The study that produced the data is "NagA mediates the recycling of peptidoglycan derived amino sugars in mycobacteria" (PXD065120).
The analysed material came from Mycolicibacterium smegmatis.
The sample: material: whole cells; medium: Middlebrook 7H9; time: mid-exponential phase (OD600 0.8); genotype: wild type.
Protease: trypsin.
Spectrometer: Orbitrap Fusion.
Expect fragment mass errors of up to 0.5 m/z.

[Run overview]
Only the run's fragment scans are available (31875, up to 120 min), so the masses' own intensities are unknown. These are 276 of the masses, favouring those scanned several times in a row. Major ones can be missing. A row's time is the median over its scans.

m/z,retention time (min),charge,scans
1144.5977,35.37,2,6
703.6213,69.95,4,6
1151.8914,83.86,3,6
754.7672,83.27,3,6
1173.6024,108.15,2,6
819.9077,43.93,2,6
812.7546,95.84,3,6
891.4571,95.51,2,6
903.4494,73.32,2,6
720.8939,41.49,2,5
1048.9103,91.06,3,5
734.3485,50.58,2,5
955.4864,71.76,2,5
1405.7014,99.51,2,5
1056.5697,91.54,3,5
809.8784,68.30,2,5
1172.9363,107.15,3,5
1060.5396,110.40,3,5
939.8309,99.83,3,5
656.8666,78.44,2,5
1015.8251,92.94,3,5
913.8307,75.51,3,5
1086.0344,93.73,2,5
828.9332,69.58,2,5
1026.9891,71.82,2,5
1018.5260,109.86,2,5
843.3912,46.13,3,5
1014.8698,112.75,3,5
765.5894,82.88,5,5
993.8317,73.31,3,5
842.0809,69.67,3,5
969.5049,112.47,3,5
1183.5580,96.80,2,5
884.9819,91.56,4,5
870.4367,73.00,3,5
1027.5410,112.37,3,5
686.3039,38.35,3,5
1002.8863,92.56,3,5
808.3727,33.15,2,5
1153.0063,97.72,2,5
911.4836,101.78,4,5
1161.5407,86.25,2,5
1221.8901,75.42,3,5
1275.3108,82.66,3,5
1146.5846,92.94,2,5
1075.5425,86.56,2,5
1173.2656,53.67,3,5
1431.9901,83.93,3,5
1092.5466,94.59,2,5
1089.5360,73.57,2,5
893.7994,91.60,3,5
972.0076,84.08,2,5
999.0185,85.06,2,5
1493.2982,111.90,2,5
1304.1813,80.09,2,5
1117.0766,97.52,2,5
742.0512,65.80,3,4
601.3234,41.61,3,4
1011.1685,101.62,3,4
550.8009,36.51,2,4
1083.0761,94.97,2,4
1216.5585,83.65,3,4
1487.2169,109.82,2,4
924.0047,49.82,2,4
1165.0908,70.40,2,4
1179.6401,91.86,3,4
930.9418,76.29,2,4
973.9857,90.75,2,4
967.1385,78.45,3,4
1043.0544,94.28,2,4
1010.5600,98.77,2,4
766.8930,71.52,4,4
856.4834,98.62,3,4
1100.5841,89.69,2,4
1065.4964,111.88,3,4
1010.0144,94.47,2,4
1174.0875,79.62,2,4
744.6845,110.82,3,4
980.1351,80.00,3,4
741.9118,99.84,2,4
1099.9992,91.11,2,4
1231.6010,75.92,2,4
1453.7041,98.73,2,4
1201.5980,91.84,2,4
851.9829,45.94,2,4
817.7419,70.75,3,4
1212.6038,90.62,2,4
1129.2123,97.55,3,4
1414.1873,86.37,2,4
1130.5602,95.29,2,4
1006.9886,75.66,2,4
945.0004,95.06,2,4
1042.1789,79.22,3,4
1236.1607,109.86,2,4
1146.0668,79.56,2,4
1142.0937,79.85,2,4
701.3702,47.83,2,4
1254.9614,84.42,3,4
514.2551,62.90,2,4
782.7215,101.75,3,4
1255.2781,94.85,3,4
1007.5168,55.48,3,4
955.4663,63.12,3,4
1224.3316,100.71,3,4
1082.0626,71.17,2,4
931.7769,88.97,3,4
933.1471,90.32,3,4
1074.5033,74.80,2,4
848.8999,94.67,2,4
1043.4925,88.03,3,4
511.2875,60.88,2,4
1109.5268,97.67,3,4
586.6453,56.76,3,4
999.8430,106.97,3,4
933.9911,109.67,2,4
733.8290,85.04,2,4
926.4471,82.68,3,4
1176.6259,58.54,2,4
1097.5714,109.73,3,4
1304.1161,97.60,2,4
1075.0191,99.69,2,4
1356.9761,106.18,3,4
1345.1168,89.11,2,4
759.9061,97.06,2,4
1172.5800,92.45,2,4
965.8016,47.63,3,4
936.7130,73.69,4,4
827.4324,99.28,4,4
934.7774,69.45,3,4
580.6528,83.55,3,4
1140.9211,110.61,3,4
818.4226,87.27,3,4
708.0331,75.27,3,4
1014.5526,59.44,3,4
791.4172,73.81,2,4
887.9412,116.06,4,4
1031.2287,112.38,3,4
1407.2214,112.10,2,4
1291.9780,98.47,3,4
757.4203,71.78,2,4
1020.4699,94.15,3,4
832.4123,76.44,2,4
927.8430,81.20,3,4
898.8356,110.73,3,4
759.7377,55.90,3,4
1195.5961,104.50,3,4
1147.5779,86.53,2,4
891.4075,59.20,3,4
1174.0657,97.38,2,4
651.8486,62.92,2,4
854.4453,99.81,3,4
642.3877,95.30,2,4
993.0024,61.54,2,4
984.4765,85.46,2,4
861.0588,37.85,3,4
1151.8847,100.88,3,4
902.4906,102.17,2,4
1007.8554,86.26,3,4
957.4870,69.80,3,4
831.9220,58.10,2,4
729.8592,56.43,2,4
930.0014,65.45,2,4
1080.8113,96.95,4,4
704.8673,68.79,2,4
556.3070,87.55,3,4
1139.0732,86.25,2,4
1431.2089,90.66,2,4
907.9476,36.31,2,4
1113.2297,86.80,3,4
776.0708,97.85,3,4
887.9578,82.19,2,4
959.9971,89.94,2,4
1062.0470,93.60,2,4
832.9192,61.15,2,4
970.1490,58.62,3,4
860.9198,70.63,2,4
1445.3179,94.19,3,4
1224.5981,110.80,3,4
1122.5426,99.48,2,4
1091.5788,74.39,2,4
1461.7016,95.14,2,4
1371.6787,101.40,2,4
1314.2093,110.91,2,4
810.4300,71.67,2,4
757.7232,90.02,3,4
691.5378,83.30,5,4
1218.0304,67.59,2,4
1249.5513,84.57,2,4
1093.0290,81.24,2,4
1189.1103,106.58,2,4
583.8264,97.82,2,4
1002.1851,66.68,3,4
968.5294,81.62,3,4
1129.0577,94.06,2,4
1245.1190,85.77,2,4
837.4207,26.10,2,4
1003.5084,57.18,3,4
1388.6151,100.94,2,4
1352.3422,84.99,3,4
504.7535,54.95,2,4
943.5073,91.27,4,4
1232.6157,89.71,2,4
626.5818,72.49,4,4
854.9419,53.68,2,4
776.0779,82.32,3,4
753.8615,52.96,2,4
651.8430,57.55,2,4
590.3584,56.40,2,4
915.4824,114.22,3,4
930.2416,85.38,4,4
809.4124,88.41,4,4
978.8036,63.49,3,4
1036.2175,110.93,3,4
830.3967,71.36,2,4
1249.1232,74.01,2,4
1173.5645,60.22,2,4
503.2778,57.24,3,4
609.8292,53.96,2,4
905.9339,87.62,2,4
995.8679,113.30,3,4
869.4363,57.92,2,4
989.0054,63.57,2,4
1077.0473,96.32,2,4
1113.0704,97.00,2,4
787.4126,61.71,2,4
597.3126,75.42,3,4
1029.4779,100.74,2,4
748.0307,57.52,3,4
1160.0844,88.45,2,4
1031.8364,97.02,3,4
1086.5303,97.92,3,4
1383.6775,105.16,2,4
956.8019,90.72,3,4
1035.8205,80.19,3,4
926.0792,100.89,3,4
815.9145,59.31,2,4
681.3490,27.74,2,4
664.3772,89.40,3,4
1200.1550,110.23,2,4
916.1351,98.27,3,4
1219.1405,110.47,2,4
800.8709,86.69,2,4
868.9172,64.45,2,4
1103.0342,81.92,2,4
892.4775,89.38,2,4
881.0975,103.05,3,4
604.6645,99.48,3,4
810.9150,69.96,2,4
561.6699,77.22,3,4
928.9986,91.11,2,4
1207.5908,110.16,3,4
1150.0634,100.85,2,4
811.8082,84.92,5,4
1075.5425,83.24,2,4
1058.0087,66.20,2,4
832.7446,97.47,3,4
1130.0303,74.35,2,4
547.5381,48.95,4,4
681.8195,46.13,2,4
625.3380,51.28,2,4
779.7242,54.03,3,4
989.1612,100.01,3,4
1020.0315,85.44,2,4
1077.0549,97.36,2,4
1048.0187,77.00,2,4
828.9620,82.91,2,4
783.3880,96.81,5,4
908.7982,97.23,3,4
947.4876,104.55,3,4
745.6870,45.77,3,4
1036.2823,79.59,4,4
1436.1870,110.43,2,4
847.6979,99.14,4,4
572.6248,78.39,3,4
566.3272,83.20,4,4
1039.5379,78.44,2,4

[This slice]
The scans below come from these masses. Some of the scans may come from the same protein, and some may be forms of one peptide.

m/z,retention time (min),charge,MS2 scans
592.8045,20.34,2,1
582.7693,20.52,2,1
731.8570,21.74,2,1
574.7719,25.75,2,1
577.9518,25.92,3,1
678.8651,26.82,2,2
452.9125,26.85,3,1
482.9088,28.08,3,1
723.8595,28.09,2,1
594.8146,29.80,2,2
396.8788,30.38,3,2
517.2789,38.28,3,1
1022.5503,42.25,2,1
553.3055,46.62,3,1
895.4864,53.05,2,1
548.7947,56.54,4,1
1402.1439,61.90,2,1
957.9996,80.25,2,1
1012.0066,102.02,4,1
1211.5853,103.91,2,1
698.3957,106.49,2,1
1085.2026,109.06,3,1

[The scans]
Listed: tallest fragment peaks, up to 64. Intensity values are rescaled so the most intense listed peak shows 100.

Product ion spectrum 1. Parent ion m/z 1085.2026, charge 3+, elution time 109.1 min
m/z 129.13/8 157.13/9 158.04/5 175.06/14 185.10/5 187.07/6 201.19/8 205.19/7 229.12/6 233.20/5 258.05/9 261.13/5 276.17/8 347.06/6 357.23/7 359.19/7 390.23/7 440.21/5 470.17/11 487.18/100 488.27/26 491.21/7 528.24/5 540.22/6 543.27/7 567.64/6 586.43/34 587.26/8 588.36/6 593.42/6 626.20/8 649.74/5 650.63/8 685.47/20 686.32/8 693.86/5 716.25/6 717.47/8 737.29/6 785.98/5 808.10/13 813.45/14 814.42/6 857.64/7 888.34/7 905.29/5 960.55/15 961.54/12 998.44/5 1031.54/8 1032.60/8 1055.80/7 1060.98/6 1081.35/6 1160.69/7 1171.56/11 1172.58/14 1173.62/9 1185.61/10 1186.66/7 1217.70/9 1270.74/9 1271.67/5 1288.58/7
Match: TMEEYTEIVDKLVGDIEAGEAFQVVPSQR
Assignment confidence: 99%
Competing matches: none found
Source protein: Anthranilate synthase component 1 (trpE, A0QX93)
Fragment matches: 175.06 (y(1)) | 390.23 (y(3)) | 487.18 (y(4)) | 586.43 (y(5)) | 685.47 (y(6)) | 813.45 (y(7)) | 960.55 (y(8)) | 1031.54 (y(9)) | 1160.69 (y(10)) | 1217.70 (y(11)) | 1288.58 (y(12)) | 1185.61 (y(22)²⁺) | 233.20 (b(2)) | 491.21 (b(4)) | 157.13 (y(1)-H2O) | 470.17 (y(4)-NH3) | 1270.74 (y(12)-H2O) | 737.29 (b(6)-H2O) | 205.19 (a(2)) | 626.20 (a(5)) | 488.27 (y(4) isotope) | 587.26 (y(5) isotope) | 686.32 (y(6) isotope) | 814.42 (y(7) isotope)

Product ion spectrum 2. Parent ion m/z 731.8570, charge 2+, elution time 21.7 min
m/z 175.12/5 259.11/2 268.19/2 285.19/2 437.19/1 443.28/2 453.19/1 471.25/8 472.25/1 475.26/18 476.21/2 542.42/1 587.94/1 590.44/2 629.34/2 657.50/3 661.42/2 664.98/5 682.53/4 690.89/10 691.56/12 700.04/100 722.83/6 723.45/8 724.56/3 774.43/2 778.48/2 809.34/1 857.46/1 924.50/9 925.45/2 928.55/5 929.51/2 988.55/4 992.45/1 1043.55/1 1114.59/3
Match: QRADAM(+15.99)LADAQTR
Assignment confidence: 99%
Competing matches: none found
Source protein: Cell wall synthesis protein Wag31 (wag31, A0R006)
Fragment matches: 175.12 (y(1)) | 475.26 (y(4)) | 285.19 (b(2)) | 471.25 (b(4)) | 988.55 (b(9)) | 259.11 (y(2)-NH3) | 268.19 (b(2)-NH3) | 722.83 (prec-H2O²⁺) | 472.25 (b(4) isotope) | 476.21 (y(4) isotope)

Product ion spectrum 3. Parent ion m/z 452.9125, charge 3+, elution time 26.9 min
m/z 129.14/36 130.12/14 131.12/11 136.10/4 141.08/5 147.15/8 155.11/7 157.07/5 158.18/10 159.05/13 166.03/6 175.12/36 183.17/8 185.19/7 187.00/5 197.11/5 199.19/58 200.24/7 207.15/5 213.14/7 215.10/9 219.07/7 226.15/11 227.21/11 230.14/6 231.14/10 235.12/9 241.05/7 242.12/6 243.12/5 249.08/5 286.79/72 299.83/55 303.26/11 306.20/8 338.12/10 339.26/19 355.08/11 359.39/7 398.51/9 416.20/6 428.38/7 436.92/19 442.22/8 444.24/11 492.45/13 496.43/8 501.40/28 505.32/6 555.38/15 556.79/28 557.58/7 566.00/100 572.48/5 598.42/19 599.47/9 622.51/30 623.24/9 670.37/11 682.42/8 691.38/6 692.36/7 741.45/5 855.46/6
Match: LIEENADLRQR
Assignment confidence: 99%
Competing matches: none found
Source protein: Cell wall synthesis protein Wag31 (wag31, A0R006)
Fragment matches: 175.12 (y(1)) | 303.26 (y(2)) | 572.48 (y(4)) | 286.79 (y(4)²⁺) | 436.92 (y(7)²⁺) | 501.40 (y(8)²⁺) | 566.00 (y(9)²⁺) | 622.51 (y(10)²⁺) | 227.21 (b(2)) | 670.37 (b(6)) | 158.18 (y(1)-NH3) | 555.38 (y(4)-NH3) | 492.45 (y(8)-H2O²⁺) | 556.79 (y(9)-H2O²⁺) | 338.12 (b(3)-H2O) | 199.19 (a(2))

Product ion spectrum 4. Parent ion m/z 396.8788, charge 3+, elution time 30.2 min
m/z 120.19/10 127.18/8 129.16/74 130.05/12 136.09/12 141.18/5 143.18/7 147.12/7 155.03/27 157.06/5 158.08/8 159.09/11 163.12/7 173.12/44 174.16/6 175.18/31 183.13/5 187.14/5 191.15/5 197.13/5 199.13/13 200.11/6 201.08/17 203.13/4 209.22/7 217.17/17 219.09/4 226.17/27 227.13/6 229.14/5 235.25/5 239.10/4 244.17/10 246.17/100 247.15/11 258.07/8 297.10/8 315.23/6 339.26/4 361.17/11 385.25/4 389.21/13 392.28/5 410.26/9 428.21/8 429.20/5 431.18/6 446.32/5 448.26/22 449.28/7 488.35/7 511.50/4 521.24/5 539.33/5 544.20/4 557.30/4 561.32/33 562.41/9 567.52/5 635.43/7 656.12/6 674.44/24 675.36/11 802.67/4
Match: AEADKLLSDAR
Assignment confidence: 99%
Competing matches: none found
Source protein: Cell wall synthesis protein Wag31 (wag31, A0R006)
Fragment matches: 175.18 (y(1)) | 246.17 (y(2)) | 361.17 (y(3)) | 448.26 (y(4)) | 561.32 (y(5)) | 674.44 (y(6)) | 201.08 (b(2)) | 258.07 (b(5)²⁺) | 158.08 (y(1)-NH3) | 229.14 (y(2)-NH3) | 431.18 (y(4)-NH3) | 183.13 (b(2)-H2O) | 173.12 (a(2)) | 244.17 (a(3)) | 449.28 (y(4) isotope) | 562.41 (y(5) isotope) | 675.36 (y(6) isotope)

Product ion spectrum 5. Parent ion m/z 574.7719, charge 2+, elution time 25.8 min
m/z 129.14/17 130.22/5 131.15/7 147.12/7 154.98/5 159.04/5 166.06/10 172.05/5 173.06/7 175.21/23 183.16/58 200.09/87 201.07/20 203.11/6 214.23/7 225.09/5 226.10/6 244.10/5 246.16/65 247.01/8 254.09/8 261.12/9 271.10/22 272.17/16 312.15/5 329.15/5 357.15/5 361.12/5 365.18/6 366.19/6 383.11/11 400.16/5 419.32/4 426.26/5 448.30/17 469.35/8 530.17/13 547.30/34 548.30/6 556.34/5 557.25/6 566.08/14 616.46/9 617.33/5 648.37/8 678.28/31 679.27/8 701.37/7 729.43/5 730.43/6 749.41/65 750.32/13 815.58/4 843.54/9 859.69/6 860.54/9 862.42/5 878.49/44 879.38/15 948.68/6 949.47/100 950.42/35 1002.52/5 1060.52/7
Match: AQAEAMVSDAR
Assignment confidence: 99%
Competing matches: none found
Source protein: Cell wall synthesis protein Wag31 (wag31, A0R006)
Fragment matches: 175.21 (y(1)) | 246.16 (y(2)) | 361.12 (y(3)) | 448.30 (y(4)) | 547.30 (y(5)) | 678.28 (y(6)) | 749.41 (y(7)) | 878.49 (y(8)) | 949.47 (y(9)) | 200.09 (b(2)) | 271.10 (b(3)) | 400.16 (b(4)) | 701.37 (b(7)) | 1060.52 (y(10)-NH3) | 183.16 (b(2)-NH3) | 254.09 (b(3)-NH3) | 383.11 (b(4)-NH3) | 172.05 (a(2)) | 530.17 (y(10)-H2O²⁺ or y(5)-NH3) | 566.08 (prec-H2O²⁺) | 548.30 (y(5) isotope) | 679.27 (y(6) isotope) | 750.32 (y(7) isotope) | 879.38 (y(8) isotope) | 950.42 (y(9) isotope)

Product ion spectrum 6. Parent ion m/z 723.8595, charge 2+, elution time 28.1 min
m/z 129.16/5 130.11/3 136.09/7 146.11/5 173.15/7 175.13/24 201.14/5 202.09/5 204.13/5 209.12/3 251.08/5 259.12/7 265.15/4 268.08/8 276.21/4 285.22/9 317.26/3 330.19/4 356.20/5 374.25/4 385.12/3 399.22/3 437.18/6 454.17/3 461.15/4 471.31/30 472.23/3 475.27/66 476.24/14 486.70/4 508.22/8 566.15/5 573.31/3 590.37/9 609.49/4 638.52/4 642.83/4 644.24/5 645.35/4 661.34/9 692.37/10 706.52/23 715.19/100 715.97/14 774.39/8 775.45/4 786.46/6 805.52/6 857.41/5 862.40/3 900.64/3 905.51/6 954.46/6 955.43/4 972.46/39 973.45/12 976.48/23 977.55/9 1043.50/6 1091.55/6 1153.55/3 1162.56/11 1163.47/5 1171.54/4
Relative to scan 2, the neutral mass is about 15.99 Da lighter. Recurring here: scan 2's b(2), b(4), y(1) and y(4). Moved by the same mass: scan 2's b(9) to 972.46.
Match: QRADAMLADAQTR
Assignment confidence: 99%
Competing matches: none found
Source protein: Cell wall synthesis protein Wag31 (wag31, A0R006)
Fragment matches: 175.13 (y(1)) | 276.21 (y(2)) | 475.27 (y(4)) | 590.37 (y(5)) | 661.34 (y(6)) | 774.39 (y(7)) | 905.51 (y(8)) | 976.48 (y(9)) | 1091.55 (y(10)) | 1162.56 (y(11)) | 285.22 (b(2)) | 356.20 (b(3)) | 471.31 (b(4)) | 786.46 (b(7)) | 857.41 (b(8)) | 972.46 (b(9)) | 1043.50 (b(10)) | 1171.54 (b(11)) | 259.12 (y(2)-NH3) | 573.31 (y(5)-NH3) | 644.24 (y(6)-NH3) | 268.08 (b(2)-NH3) | 454.17 (b(4)-NH3) | 954.46 (b(9)-H2O) | 1153.55 (b(11)-H2O) | 715.19 (prec-H2O²⁺) | 472.23 (b(4) isotope) | 476.24 (y(4) isotope) | 775.45 (y(7) isotope) | 973.45 (b(9) isotope) | 977.55 (y(9) isotope) | 1163.47 (y(11) isotope)

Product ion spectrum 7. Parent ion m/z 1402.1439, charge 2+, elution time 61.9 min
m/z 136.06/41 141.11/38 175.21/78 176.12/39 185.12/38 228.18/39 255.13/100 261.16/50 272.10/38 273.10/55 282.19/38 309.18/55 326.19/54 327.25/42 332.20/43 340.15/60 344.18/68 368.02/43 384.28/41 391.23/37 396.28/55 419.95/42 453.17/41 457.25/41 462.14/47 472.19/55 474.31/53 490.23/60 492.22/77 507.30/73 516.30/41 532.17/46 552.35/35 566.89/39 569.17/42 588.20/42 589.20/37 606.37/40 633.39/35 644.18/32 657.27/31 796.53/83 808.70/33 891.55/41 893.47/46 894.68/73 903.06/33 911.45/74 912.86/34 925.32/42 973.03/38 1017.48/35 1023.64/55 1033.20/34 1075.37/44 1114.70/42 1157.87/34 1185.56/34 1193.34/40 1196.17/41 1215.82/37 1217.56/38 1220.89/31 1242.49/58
Match: NGTAYVQAGGGVVADSNGPYEYTEAANK
Assignment confidence: 90%
Competing matches: none found
Source protein: Anthranilate synthase component 1 (trpE, A0QX93)
Fragment matches: 261.16 (y(2)) | 332.20 (y(3)) | 532.17 (y(5)) | 633.39 (y(6)) | 796.53 (y(7)) | 925.32 (y(8)) | 1185.56 (y(10)) | 1242.49 (y(11)) | 273.10 (b(3)) | 344.18 (b(4)) | 507.30 (b(5)) | 606.37 (b(6)) | 1075.37 (b(12)) | 255.13 (b(3)-H2O) | 326.19 (b(4)-H2O) | 490.23 (b(5)-NH3) | 136.06 (Y immonium)

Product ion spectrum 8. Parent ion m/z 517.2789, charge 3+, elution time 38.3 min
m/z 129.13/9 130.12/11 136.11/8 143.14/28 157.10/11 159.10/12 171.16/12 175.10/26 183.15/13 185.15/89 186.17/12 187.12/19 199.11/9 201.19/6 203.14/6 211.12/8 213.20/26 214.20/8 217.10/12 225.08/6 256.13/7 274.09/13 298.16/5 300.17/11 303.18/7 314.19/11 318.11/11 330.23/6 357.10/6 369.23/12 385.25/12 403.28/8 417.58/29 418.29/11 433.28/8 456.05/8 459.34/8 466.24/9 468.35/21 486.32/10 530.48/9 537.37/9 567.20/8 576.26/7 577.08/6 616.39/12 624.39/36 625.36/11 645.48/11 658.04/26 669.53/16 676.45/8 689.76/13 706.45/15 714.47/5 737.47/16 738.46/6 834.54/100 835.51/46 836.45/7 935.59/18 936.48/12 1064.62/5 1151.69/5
Match: VLADSETPLSAYRK
Assignment confidence: 99%
Competing matches: none found
Source protein: Anthranilate synthase component 1 (trpE, A0QX93)
Fragment matches: 303.18 (y(2)) | 466.24 (y(3)) | 537.37 (y(4)) | 624.39 (y(5)) | 737.47 (y(6)) | 369.23 (y(6)²⁺) | 834.54 (y(7)) | 935.59 (y(8)) | 1064.62 (y(9)) | 1151.69 (y(10)) | 576.26 (y(10)²⁺) | 669.53 (y(12)²⁺) | 213.20 (b(2)) | 486.32 (b(5)) | 129.13 (y(1)-H2O) | 130.12 (y(1)-NH3) | 459.34 (y(8)-H2O²⁺) | 185.15 (a(2)) | 468.35 (y(8)²⁺ or b(5)-H2O) | 136.11 (Y immonium) | 625.36 (y(5) isotope) | 738.46 (y(6) isotope) | 835.51 (y(7) isotope) | 936.48 (y(8) isotope)

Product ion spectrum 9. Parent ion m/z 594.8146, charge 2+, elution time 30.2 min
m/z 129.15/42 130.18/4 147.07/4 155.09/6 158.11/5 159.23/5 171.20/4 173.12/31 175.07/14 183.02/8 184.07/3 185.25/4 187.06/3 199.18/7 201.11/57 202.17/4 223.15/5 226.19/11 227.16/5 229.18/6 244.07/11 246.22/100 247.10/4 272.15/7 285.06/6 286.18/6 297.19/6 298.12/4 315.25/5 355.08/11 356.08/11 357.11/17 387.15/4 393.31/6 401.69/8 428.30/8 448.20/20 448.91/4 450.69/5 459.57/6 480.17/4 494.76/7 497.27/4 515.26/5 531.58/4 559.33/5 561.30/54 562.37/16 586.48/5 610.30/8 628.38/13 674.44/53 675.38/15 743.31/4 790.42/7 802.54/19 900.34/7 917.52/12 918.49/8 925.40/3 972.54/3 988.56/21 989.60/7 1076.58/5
Same neutral mass as scan 4, in a different charge state and at about the same time. Shared peaks include scan 4's b(2), y(1), y(2), y(4), y(5) and y(6).
Match: AEADKLLSDAR
Assignment confidence: 99%
Competing matches: none found
Source protein: Cell wall synthesis protein Wag31 (wag31, A0R006)
Fragment matches: 175.07 (y(1)) | 246.22 (y(2)) | 448.20 (y(4)) | 561.30 (y(5)) | 674.44 (y(6)) | 802.54 (y(7)) | 401.69 (y(7)²⁺) | 917.52 (y(8)) | 988.56 (y(9)) | 494.76 (y(9)²⁺) | 559.33 (y(10)²⁺) | 201.11 (b(2)) | 272.15 (b(3)) | 387.15 (b(4)) | 515.26 (b(5)) | 628.38 (b(6)) | 158.11 (y(1)-NH3) | 229.18 (y(2)-NH3) | 183.02 (b(2)-H2O) | 497.27 (b(5)-H2O) | 610.30 (b(6)-H2O) | 925.40 (b(9)-H2O) | 173.12 (a(2)) | 244.07 (a(3)) | 562.37 (y(5) isotope) | 675.38 (y(6) isotope) | 918.49 (y(8) isotope) | 989.60 (y(9) isotope)

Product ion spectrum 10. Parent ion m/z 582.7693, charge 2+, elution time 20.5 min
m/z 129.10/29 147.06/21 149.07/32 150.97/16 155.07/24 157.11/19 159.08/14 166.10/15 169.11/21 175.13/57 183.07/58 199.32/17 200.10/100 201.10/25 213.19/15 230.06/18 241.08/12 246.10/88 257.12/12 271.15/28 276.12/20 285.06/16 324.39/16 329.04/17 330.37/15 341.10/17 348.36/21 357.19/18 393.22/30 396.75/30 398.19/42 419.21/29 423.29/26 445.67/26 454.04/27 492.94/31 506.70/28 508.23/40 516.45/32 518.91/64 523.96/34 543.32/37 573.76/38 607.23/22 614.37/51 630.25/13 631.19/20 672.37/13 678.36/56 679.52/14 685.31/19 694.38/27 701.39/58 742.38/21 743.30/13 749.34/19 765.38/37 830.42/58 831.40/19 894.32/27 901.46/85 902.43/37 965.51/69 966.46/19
Compared with scan 5, this peptide measures about 15.99 Da heavier. The peaks in common include scan 5's b(2), b(3), y(1) and y(2). Shifted by that mass: that scan's y(6) to 694.38, y(7) to 765.38, y(8) to 894.32, y(9) to 965.51.
Match: AQAEAM(+15.99)VSDAR
Assignment confidence: 99%
Competing matches: none found
Source protein: Cell wall synthesis protein Wag31 (wag31, A0R006)
Fragment matches: 175.13 (y(1)) | 246.10 (y(2)) | 694.38 (y(6)) | 765.38 (y(7)) | 894.32 (y(8)) | 965.51 (y(9)) | 200.10 (b(2)) | 271.15 (b(3)) | 157.11 (y(1)-H2O) | 183.07 (b(2)-NH3) | 573.76 (prec-H2O²⁺) | 966.46 (y(9) isotope)

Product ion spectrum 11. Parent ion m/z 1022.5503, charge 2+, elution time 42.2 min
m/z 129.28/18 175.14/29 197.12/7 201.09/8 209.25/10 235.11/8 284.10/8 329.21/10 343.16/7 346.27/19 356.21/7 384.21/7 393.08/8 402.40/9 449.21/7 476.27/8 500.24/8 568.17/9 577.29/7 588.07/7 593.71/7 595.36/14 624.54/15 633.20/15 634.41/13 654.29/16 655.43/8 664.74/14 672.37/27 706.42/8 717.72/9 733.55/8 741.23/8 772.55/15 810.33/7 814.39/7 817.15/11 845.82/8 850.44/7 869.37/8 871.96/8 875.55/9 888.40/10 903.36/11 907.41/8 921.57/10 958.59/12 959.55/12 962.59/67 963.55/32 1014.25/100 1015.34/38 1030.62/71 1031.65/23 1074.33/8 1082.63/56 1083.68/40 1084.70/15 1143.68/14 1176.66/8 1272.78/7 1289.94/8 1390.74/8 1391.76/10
Match: KLAANRPGTFLLESAENGR
Assignment confidence: 99%
Competing matches: none found
Source protein: Anthranilate synthase component 1 (trpE, A0QX93)
Fragment matches: 175.14 (y(1)) | 346.27 (y(3)) | 633.20 (y(6)) | 875.55 (y(8)) | 568.17 (y(10)²⁺) | 1390.74 (y(13)) | 958.59 (y(18)²⁺) | 384.21 (b(4)) | 654.29 (b(6)) | 706.42 (b(13)²⁺) | 329.21 (y(3)-NH3) | 733.55 (b(7)-H2O) | 356.21 (a(4)) | 655.43 (b(6) isotope)

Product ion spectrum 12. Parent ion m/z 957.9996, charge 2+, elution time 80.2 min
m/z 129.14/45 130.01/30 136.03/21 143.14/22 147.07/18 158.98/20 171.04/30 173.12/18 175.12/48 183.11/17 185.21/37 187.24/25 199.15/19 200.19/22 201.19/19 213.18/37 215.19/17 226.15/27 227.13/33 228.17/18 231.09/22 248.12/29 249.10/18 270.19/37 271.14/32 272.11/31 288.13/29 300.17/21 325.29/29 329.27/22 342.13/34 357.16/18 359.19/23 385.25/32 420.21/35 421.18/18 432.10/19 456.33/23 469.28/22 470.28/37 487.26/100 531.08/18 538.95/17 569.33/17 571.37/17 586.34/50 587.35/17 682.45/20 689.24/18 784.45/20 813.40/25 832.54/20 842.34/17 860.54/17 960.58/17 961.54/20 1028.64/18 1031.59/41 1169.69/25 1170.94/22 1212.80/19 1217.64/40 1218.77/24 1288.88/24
Compared with scan 1, the neutral mass is about 1338.60 Da lighter. Shared peaks include that scan's y(1), y(4), y(5), y(7), y(8), y(9) and y(11).
Match: LVGDIEAGEAFQVVPSQR
Assignment confidence: 99%
Competing matches: none found
Source protein: Anthranilate synthase component 1 (trpE, A0QX93)
Fragment matches: 175.12 (y(1)) | 487.26 (y(4)) | 586.34 (y(5)) | 813.40 (y(7)) | 960.58 (y(8)) | 1031.59 (y(9)) | 1217.64 (y(11)) | 213.18 (b(2)) | 270.19 (b(3)) | 385.25 (b(4)) | 469.28 (y(4)-H2O) | 569.33 (y(5)-NH3) | 185.21 (a(2)) | 357.16 (a(4)) | 470.28 (a(5) or y(4)-NH3) | 587.35 (y(5) isotope) | 1218.77 (y(11) isotope)

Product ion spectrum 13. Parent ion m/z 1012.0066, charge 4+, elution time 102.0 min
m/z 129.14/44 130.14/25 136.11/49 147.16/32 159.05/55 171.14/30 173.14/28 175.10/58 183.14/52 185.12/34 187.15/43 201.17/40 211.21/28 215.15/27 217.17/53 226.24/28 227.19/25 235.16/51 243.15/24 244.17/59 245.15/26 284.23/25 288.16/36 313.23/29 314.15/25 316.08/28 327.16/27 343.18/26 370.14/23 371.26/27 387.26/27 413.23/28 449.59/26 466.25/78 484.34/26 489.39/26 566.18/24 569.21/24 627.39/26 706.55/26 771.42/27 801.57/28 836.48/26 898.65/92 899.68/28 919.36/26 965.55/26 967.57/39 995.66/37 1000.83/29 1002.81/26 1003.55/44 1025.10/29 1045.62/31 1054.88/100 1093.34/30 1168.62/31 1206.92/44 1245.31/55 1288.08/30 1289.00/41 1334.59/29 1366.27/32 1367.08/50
Match: YSHVMHLVSTVTGELAEDKTALDAVTAC(+57.02)FPAGTLSGAPK
Assignment confidence: 90%
Competing matches: none found
Source protein: Anthranilate synthase component 1 (trpE, A0QX93)
Fragment matches: 147.16 (y(1)) | 244.17 (y(2)) | 801.57 (y(9)) | 898.65 (y(10)) | 1045.62 (y(11)) | 967.57 (b(8)) | 484.34 (b(8)²⁺) | 771.42 (b(14)²⁺) | 1334.59 (b(25)²⁺) | 129.14 (y(1)-H2O) | 226.24 (y(2)-H2O) | 965.55 (y(20)-H2O²⁺) | 370.14 (b(3)-H2O) | 136.11 (Y immonium) | 899.68 (y(10) isotope)

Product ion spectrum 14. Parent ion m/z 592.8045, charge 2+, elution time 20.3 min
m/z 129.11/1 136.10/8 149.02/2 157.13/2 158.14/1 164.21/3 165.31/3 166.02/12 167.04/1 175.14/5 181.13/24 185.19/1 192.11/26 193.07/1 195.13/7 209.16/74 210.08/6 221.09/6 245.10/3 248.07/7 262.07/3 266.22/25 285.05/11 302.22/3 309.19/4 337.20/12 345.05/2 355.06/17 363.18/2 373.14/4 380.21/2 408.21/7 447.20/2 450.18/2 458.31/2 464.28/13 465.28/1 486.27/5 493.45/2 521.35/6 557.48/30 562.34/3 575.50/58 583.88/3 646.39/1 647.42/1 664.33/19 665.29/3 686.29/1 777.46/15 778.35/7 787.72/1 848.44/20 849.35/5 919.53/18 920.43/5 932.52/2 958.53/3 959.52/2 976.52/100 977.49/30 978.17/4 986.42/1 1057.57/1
Match: AHGAALAETTSR
Assignment confidence: 99%
Competing matches: none found
Source protein: Anthranilate synthase component 1 (trpE, A0QX93)
Fragment matches: 175.14 (y(1)) | 262.07 (y(2)) | 363.18 (y(3)) | 464.28 (y(4)) | 664.33 (y(6)) | 777.46 (y(7)) | 848.44 (y(8)) | 919.53 (y(9)) | 976.52 (y(10)) | 557.48 (y(11)²⁺) | 209.16 (b(2)) | 266.22 (b(3)) | 337.20 (b(4)) | 408.21 (b(5)) | 521.35 (b(6)) | 245.10 (y(2)-NH3) | 447.20 (y(4)-NH3) | 646.39 (y(6)-H2O) | 958.53 (y(10)-H2O) | 192.11 (b(2)-NH3) | 248.07 (b(3)-H2O) | 181.13 (a(2)) | 309.19 (a(4)) | 583.88 (prec-H2O²⁺) | 465.28 (y(4) isotope) | 665.29 (y(6) isotope) | 778.35 (y(7) isotope) | 849.35 (y(8) isotope) | 920.43 (y(9) isotope) | 977.49 (y(10) isotope)

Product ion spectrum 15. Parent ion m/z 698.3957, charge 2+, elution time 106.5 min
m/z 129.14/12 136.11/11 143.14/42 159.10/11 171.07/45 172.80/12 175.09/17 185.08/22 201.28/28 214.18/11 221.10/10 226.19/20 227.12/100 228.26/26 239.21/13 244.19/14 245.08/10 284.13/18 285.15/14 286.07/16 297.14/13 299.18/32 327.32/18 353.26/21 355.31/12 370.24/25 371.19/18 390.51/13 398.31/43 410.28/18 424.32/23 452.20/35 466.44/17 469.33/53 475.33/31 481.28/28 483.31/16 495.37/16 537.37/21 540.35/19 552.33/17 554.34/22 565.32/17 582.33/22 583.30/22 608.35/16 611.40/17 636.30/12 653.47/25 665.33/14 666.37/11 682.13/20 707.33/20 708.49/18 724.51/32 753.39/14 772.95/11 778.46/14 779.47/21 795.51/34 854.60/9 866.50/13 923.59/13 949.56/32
Match: AVLNAIAAAATLAEP
Assignment confidence: 99%
Competing matches: none found
Source protein: Anthranilate synthase component 1 (trpE, A0QX93)
Fragment matches: 171.07 (b(2)) | 284.13 (b(3)) | 398.31 (b(4)) | 469.33 (b(5)) | 582.33 (b(6)) | 653.47 (b(7)) | 724.51 (b(8)) | 795.51 (b(9)) | 866.50 (b(10)) | 227.12 (y(2)-H2O) | 452.20 (b(5)-NH3) | 565.32 (b(6)-NH3) | 778.46 (b(9)-NH3) | 949.56 (b(11)-H2O) | 143.14 (a(2)) | 370.24 (a(4)) | 554.34 (a(6))

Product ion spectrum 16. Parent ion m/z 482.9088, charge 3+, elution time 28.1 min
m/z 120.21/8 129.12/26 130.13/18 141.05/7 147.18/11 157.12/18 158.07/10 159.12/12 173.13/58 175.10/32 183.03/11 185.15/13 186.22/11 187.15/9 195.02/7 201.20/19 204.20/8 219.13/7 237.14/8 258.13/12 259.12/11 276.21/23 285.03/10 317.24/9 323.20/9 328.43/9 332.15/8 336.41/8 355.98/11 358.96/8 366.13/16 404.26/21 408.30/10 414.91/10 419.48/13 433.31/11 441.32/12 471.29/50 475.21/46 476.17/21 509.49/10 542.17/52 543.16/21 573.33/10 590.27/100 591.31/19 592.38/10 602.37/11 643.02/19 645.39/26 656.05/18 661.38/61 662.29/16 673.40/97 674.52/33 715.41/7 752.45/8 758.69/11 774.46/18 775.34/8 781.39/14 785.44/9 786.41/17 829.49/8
Same neutral mass as scan 6, at another charge and at about the same time. Recurring here: that scan's b(4), b(7), y(1), y(2), y(4), y(5), y(6) and y(7).
Match: QRADAMLADAQTR
Assignment confidence: 99%
Competing matches: none found
Source protein: Cell wall synthesis protein Wag31 (wag31, A0R006)
Fragment matches: 175.10 (y(1)) | 276.21 (y(2)) | 404.26 (y(3)) | 475.21 (y(4)) | 590.27 (y(5)) | 661.38 (y(6)) | 774.46 (y(7)) | 471.29 (b(4)) | 542.17 (b(5)) | 673.40 (b(6)) | 786.41 (b(7)) | 157.12 (y(1)-H2O) | 543.16 (b(5) isotope) | 591.31 (y(5) isotope) | 662.29 (y(6) isotope) | 674.52 (b(6) isotope) | 775.34 (y(7) isotope)

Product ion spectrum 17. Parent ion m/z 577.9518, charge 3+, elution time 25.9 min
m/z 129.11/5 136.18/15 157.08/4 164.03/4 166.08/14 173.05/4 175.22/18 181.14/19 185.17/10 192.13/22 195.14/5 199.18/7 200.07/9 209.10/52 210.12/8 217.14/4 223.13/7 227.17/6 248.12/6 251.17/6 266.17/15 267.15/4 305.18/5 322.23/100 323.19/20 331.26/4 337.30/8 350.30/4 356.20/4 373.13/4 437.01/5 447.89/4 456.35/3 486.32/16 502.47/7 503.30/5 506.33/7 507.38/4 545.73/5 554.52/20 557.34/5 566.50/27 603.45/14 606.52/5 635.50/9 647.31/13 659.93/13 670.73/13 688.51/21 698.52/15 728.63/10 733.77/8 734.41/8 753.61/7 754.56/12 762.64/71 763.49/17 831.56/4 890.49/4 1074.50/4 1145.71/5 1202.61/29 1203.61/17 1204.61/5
Relative to scan 14, the neutral mass is about 547.24 Da heavier. Shared peaks include that scan's b(2), b(3), b(4) and y(1).
Match: AHGAALAETTSREDFR
Assignment confidence: 99%
Competing matches: none found
Source protein: Anthranilate synthase component 1 (trpE, A0QX93)
Fragment matches: 175.22 (y(1)) | 322.23 (y(2)) | 606.52 (y(10)²⁺) | 698.52 (y(12)²⁺) | 762.64 (y(14)²⁺) | 554.52 (y(15)³⁺) | 209.10 (b(2)) | 266.17 (b(3)) | 337.30 (b(4)) | 157.08 (y(1)-H2O) | 305.18 (y(2)-NH3) | 192.13 (b(2)-NH3) | 248.12 (b(3)-H2O) | 181.14 (a(2))

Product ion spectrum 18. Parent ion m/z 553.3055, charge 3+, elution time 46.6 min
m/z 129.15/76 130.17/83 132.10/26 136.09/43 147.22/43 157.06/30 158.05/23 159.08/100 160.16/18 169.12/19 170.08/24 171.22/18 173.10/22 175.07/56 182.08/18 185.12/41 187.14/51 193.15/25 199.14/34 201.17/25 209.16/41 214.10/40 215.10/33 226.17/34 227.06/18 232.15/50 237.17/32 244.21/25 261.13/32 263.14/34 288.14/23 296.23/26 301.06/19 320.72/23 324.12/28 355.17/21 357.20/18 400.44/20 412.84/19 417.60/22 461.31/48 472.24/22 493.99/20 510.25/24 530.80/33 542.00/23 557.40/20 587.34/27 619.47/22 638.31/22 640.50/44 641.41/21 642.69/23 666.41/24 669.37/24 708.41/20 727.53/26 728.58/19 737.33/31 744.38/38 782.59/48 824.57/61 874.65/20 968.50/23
Match: VHVDTGGAPPSPALLAR
Assignment confidence: 99%
Competing matches: none found
Source protein: Long-chain-fatty-acid--CoA ligase FadD13 (MSMEI_1938, I7G6Z7)
Fragment matches: 175.07 (y(1)) | 472.24 (y(4)) | 640.50 (y(6)) | 320.72 (y(6)²⁺) | 727.53 (y(7)) | 824.57 (y(8)) | 412.84 (y(8)²⁺) | 461.31 (y(9)²⁺) | 237.17 (b(2)) | 226.17 (b(4)²⁺) | 666.41 (b(7)) | 737.33 (b(8)) | 417.60 (b(9)²⁺) | 510.25 (b(11)²⁺) | 157.06 (y(1)-H2O) | 209.16 (a(2)) | 638.31 (a(7)) | 641.41 (y(6) isotope)

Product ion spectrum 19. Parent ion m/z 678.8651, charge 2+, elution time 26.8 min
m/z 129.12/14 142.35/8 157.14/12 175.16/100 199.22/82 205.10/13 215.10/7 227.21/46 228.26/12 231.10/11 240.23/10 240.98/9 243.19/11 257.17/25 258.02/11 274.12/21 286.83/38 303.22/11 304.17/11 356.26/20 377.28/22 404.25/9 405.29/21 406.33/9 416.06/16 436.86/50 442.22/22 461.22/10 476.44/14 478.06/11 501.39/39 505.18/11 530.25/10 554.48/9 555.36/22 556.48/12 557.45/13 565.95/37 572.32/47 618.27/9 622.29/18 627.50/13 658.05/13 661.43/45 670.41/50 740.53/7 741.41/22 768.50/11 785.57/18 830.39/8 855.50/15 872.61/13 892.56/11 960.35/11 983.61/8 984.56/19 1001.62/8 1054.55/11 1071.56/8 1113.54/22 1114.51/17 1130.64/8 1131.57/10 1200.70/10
Same neutral mass as scan 3, at another charge and at about the same time. Recurring here: that scan's b(2), y(1), y(2), y(4), y(7)²⁺, y(8)²⁺ and y(9)²⁺.
Match: LIEENADLRQR
Assignment confidence: 99%
Competing matches: none found
Source protein: Cell wall synthesis protein Wag31 (wag31, A0R006)
Fragment matches: 175.16 (y(1)) | 303.22 (y(2)) | 572.32 (y(4)) | 872.61 (y(7)) | 436.86 (y(7)²⁺) | 1001.62 (y(8)) | 501.39 (y(8)²⁺) | 1130.64 (y(9)) | 565.95 (y(9)²⁺) | 227.21 (b(2)) | 356.26 (b(3)) | 1054.55 (b(9)) | 157.14 (y(1)-H2O) | 554.48 (y(4)-H2O) | 555.36 (y(4)-NH3) | 740.53 (y(6)-H2O) | 741.41 (y(6)-NH3) | 855.50 (y(7)-NH3) | 984.56 (y(8)-NH3) | 1113.54 (y(9)-NH3) | 199.22 (a(2)) | 1114.51 (y(9)-NH3 isotope)

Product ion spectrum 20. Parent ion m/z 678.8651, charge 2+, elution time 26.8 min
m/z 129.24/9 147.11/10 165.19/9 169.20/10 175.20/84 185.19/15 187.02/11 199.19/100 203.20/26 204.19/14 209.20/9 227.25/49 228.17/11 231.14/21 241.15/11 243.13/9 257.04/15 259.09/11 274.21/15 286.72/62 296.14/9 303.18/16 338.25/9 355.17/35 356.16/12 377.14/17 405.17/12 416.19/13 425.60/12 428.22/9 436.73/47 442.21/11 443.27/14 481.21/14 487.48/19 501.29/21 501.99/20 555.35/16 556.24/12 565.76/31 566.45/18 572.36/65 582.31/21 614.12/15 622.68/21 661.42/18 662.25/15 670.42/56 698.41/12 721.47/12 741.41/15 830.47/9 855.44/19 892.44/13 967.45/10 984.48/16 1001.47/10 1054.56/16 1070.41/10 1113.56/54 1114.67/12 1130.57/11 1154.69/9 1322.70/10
The same precursor as scan 19 and at about the same time. Recurring here: that scan's y(1), y(2), y(4), y(7)²⁺, y(8), y(8)²⁺, y(9) and y(9)²⁺.
Match: LIEENADLRQR
Assignment confidence: 99%
Competing matches: none found
Source protein: Cell wall synthesis protein Wag31 (wag31, A0R006)
Fragment matches: 175.20 (y(1)) | 303.18 (y(2)) | 572.36 (y(4)) | 436.73 (y(7)²⁺) | 1001.47 (y(8)) | 501.29 (y(8)²⁺) | 1130.57 (y(9)) | 565.76 (y(9)²⁺) | 227.25 (b(2)) | 1054.56 (b(9)) | 555.35 (y(4)-NH3) | 741.41 (y(6)-NH3) | 855.44 (y(7)-NH3) | 984.48 (y(8)-NH3) | 1113.56 (y(9)-NH3) | 209.20 (b(2)-H2O) | 338.25 (b(3)-H2O) | 582.31 (b(5)-NH3) | 199.19 (a(2)) | 1154.69 (a(10)) | 1114.67 (y(9)-NH3 isotope)

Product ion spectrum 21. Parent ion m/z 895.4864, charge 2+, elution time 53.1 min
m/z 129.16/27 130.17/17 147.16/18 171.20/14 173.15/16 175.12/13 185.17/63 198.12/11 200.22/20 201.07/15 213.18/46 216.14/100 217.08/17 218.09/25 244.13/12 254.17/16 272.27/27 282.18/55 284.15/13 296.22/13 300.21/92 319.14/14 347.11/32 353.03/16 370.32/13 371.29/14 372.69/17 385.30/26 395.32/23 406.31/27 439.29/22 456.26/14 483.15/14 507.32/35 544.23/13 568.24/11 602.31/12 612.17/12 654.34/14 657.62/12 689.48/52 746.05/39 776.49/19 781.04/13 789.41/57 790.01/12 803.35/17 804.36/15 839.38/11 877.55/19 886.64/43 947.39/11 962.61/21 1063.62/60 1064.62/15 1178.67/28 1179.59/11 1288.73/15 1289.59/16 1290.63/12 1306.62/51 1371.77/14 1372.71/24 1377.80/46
Match: VLSLAQDTADRLTSTAK
Assignment confidence: 99%
Competing matches: none found
Source protein: Cell wall synthesis protein Wag31 (wag31, A0R006)
Fragment matches: 147.16 (y(1)) | 218.09 (y(2)) | 319.14 (y(3)) | 406.31 (y(4)) | 507.32 (y(5)) | 776.49 (y(7)) | 962.61 (y(9)) | 1063.62 (y(10)) | 1178.67 (y(11)) | 1306.62 (y(12)) | 1377.80 (y(13)) | 689.48 (y(13)²⁺) | 746.05 (y(14)²⁺) | 789.41 (y(15)²⁺) | 213.18 (b(2)) | 300.21 (b(3)) | 129.16 (y(1)-H2O) | 200.22 (y(2)-H2O) | 1288.73 (y(12)-H2O) | 282.18 (b(3)-H2O) | 395.32 (b(4)-H2O) | 185.17 (a(2)) | 272.27 (a(3)) | 385.30 (a(4)) | 456.26 (a(5)) | 886.64 (prec-H2O²⁺) | 1064.62 (y(10) isotope) | 1179.59 (y(11) isotope)

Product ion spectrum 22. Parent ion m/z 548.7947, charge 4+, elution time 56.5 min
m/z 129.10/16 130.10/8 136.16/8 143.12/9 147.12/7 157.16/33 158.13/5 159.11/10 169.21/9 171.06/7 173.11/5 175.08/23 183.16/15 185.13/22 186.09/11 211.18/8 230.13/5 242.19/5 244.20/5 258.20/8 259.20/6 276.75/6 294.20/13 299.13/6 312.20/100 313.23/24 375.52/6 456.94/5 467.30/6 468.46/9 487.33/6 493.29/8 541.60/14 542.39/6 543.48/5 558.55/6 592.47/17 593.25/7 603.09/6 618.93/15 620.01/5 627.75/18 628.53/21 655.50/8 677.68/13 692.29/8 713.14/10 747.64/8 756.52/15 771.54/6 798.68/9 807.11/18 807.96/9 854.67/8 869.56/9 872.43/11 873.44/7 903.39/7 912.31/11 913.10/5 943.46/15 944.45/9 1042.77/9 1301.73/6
Match: ALGQPLTSAVATFSRPAPDHR
Assignment confidence: 99%
Competing matches: none found
Source protein: Anthranilate synthase component 1 (trpE, A0QX93)
Fragment matches: 175.08 (y(1)) | 312.20 (y(2)) | 692.29 (y(6)) | 468.46 (y(8)²⁺) | 592.47 (y(10)²⁺) | 627.75 (y(11)²⁺) | 677.68 (y(12)²⁺) | 713.14 (y(13)²⁺) | 756.52 (y(14)²⁺) | 807.11 (y(15)²⁺) | 912.31 (y(17)²⁺) | 185.13 (b(2)) | 242.19 (b(3)) | 467.30 (b(5)) | 294.20 (y(2)-H2O) | 618.93 (y(11)-H2O²⁺) | 747.64 (y(14)-H2O²⁺) | 157.16 (a(2) or y(1)-H2O)

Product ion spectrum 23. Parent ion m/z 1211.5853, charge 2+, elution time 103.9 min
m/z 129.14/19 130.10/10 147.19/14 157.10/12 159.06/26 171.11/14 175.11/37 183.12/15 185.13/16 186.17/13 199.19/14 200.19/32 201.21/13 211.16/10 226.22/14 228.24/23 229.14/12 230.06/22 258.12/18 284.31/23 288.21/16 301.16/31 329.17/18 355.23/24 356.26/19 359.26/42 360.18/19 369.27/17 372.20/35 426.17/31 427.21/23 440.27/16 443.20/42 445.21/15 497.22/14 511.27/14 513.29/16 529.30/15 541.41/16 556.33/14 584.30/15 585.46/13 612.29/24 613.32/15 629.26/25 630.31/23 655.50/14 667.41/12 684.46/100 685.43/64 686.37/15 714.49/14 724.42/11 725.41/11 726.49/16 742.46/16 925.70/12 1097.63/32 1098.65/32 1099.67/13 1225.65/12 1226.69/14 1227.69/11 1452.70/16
Match: DNAAAWLGTAPEGAPSGGDPLDALR
Assignment confidence: 99%
Competing matches: none found
Source protein: Anthranilate synthase component 1 (trpE, A0QX93)
Fragment matches: 175.11 (y(1)) | 288.21 (y(2)) | 359.26 (y(3)) | 684.46 (y(6)) | 1097.63 (y(11)) | 1225.65 (y(13)) | 726.49 (y(15)²⁺) | 230.06 (b(2)) | 301.16 (b(3)) | 372.20 (b(4)) | 443.20 (b(5)) | 629.26 (b(6)) | 742.46 (b(7)) | 157.10 (y(1)-H2O) | 667.41 (y(6)-NH3) | 355.23 (b(4)-NH3) | 426.17 (b(5)-NH3) | 612.29 (b(6)-NH3) | 724.42 (b(7)-H2O) | 725.41 (b(7)-NH3) | 159.06 (W immonium)

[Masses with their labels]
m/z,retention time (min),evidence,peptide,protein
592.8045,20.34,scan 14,AHGAALAETTSR,trpE
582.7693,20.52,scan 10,AQAEAM(+15.99)VSDAR,wag31
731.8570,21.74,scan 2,QRADAM(+15.99)LADAQTR,wag31
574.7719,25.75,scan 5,AQAEAMVSDAR,wag31
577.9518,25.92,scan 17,AHGAALAETTSREDFR,trpE
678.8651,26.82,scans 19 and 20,LIEENADLRQR,wag31
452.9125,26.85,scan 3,LIEENADLRQR,wag31
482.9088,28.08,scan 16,QRADAMLADAQTR,wag31
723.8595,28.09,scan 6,QRADAMLADAQTR,wag31
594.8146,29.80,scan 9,AEADKLLSDAR,wag31
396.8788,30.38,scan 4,AEADKLLSDAR,wag31
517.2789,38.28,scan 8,VLADSETPLSAYRK,trpE
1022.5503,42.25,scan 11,KLAANRPGTFLLESAENGR,trpE
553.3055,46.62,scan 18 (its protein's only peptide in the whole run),VHVDTGGAPPSPALLAR,Long-chain-fatty-acid--CoA ligase FadD13 (I7G6Z7) (rests on one peptide)
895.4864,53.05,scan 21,VLSLAQDTADRLTSTAK,wag31
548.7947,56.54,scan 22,ALGQPLTSAVATFSRPAPDHR,trpE
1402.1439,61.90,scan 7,NGTAYVQAGGGVVADSNGPYEYTEAANK,trpE
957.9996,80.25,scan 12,LVGDIEAGEAFQVVPSQR,trpE
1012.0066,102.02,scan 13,YSHVMHLVSTVTGELAEDKTALDAVTAC(+57.02)FPAGTLSGAPK,trpE
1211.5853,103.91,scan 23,DNAAAWLGTAPEGAPSGGDPLDALR,trpE
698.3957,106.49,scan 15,AVLNAIAAAATLAEP,trpE
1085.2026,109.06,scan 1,TMEEYTEIVDKLVGDIEAGEAFQVVPSQR,trpE

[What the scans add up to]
- Scans 1, 7, 8, 11, 12, 13, 14, 15, 17, 22 and 23: 11 peptides of Anthranilate synthase component 1 (trpE, A0QX93). These scans cover residues 18-33, 48-79, 99-123, 223-243, 247-275, 398-436, 480-507 and 510-524 of its 524 residues.
- Scans 2, 3, 4, 5, 6, 9, 10, 16, 19, 20 and 21: 5 peptides of Cell wall synthesis protein Wag31 (wag31, A0R006). These scans cover residues 42-52, 116-154 and 166-178 of its 272 residues.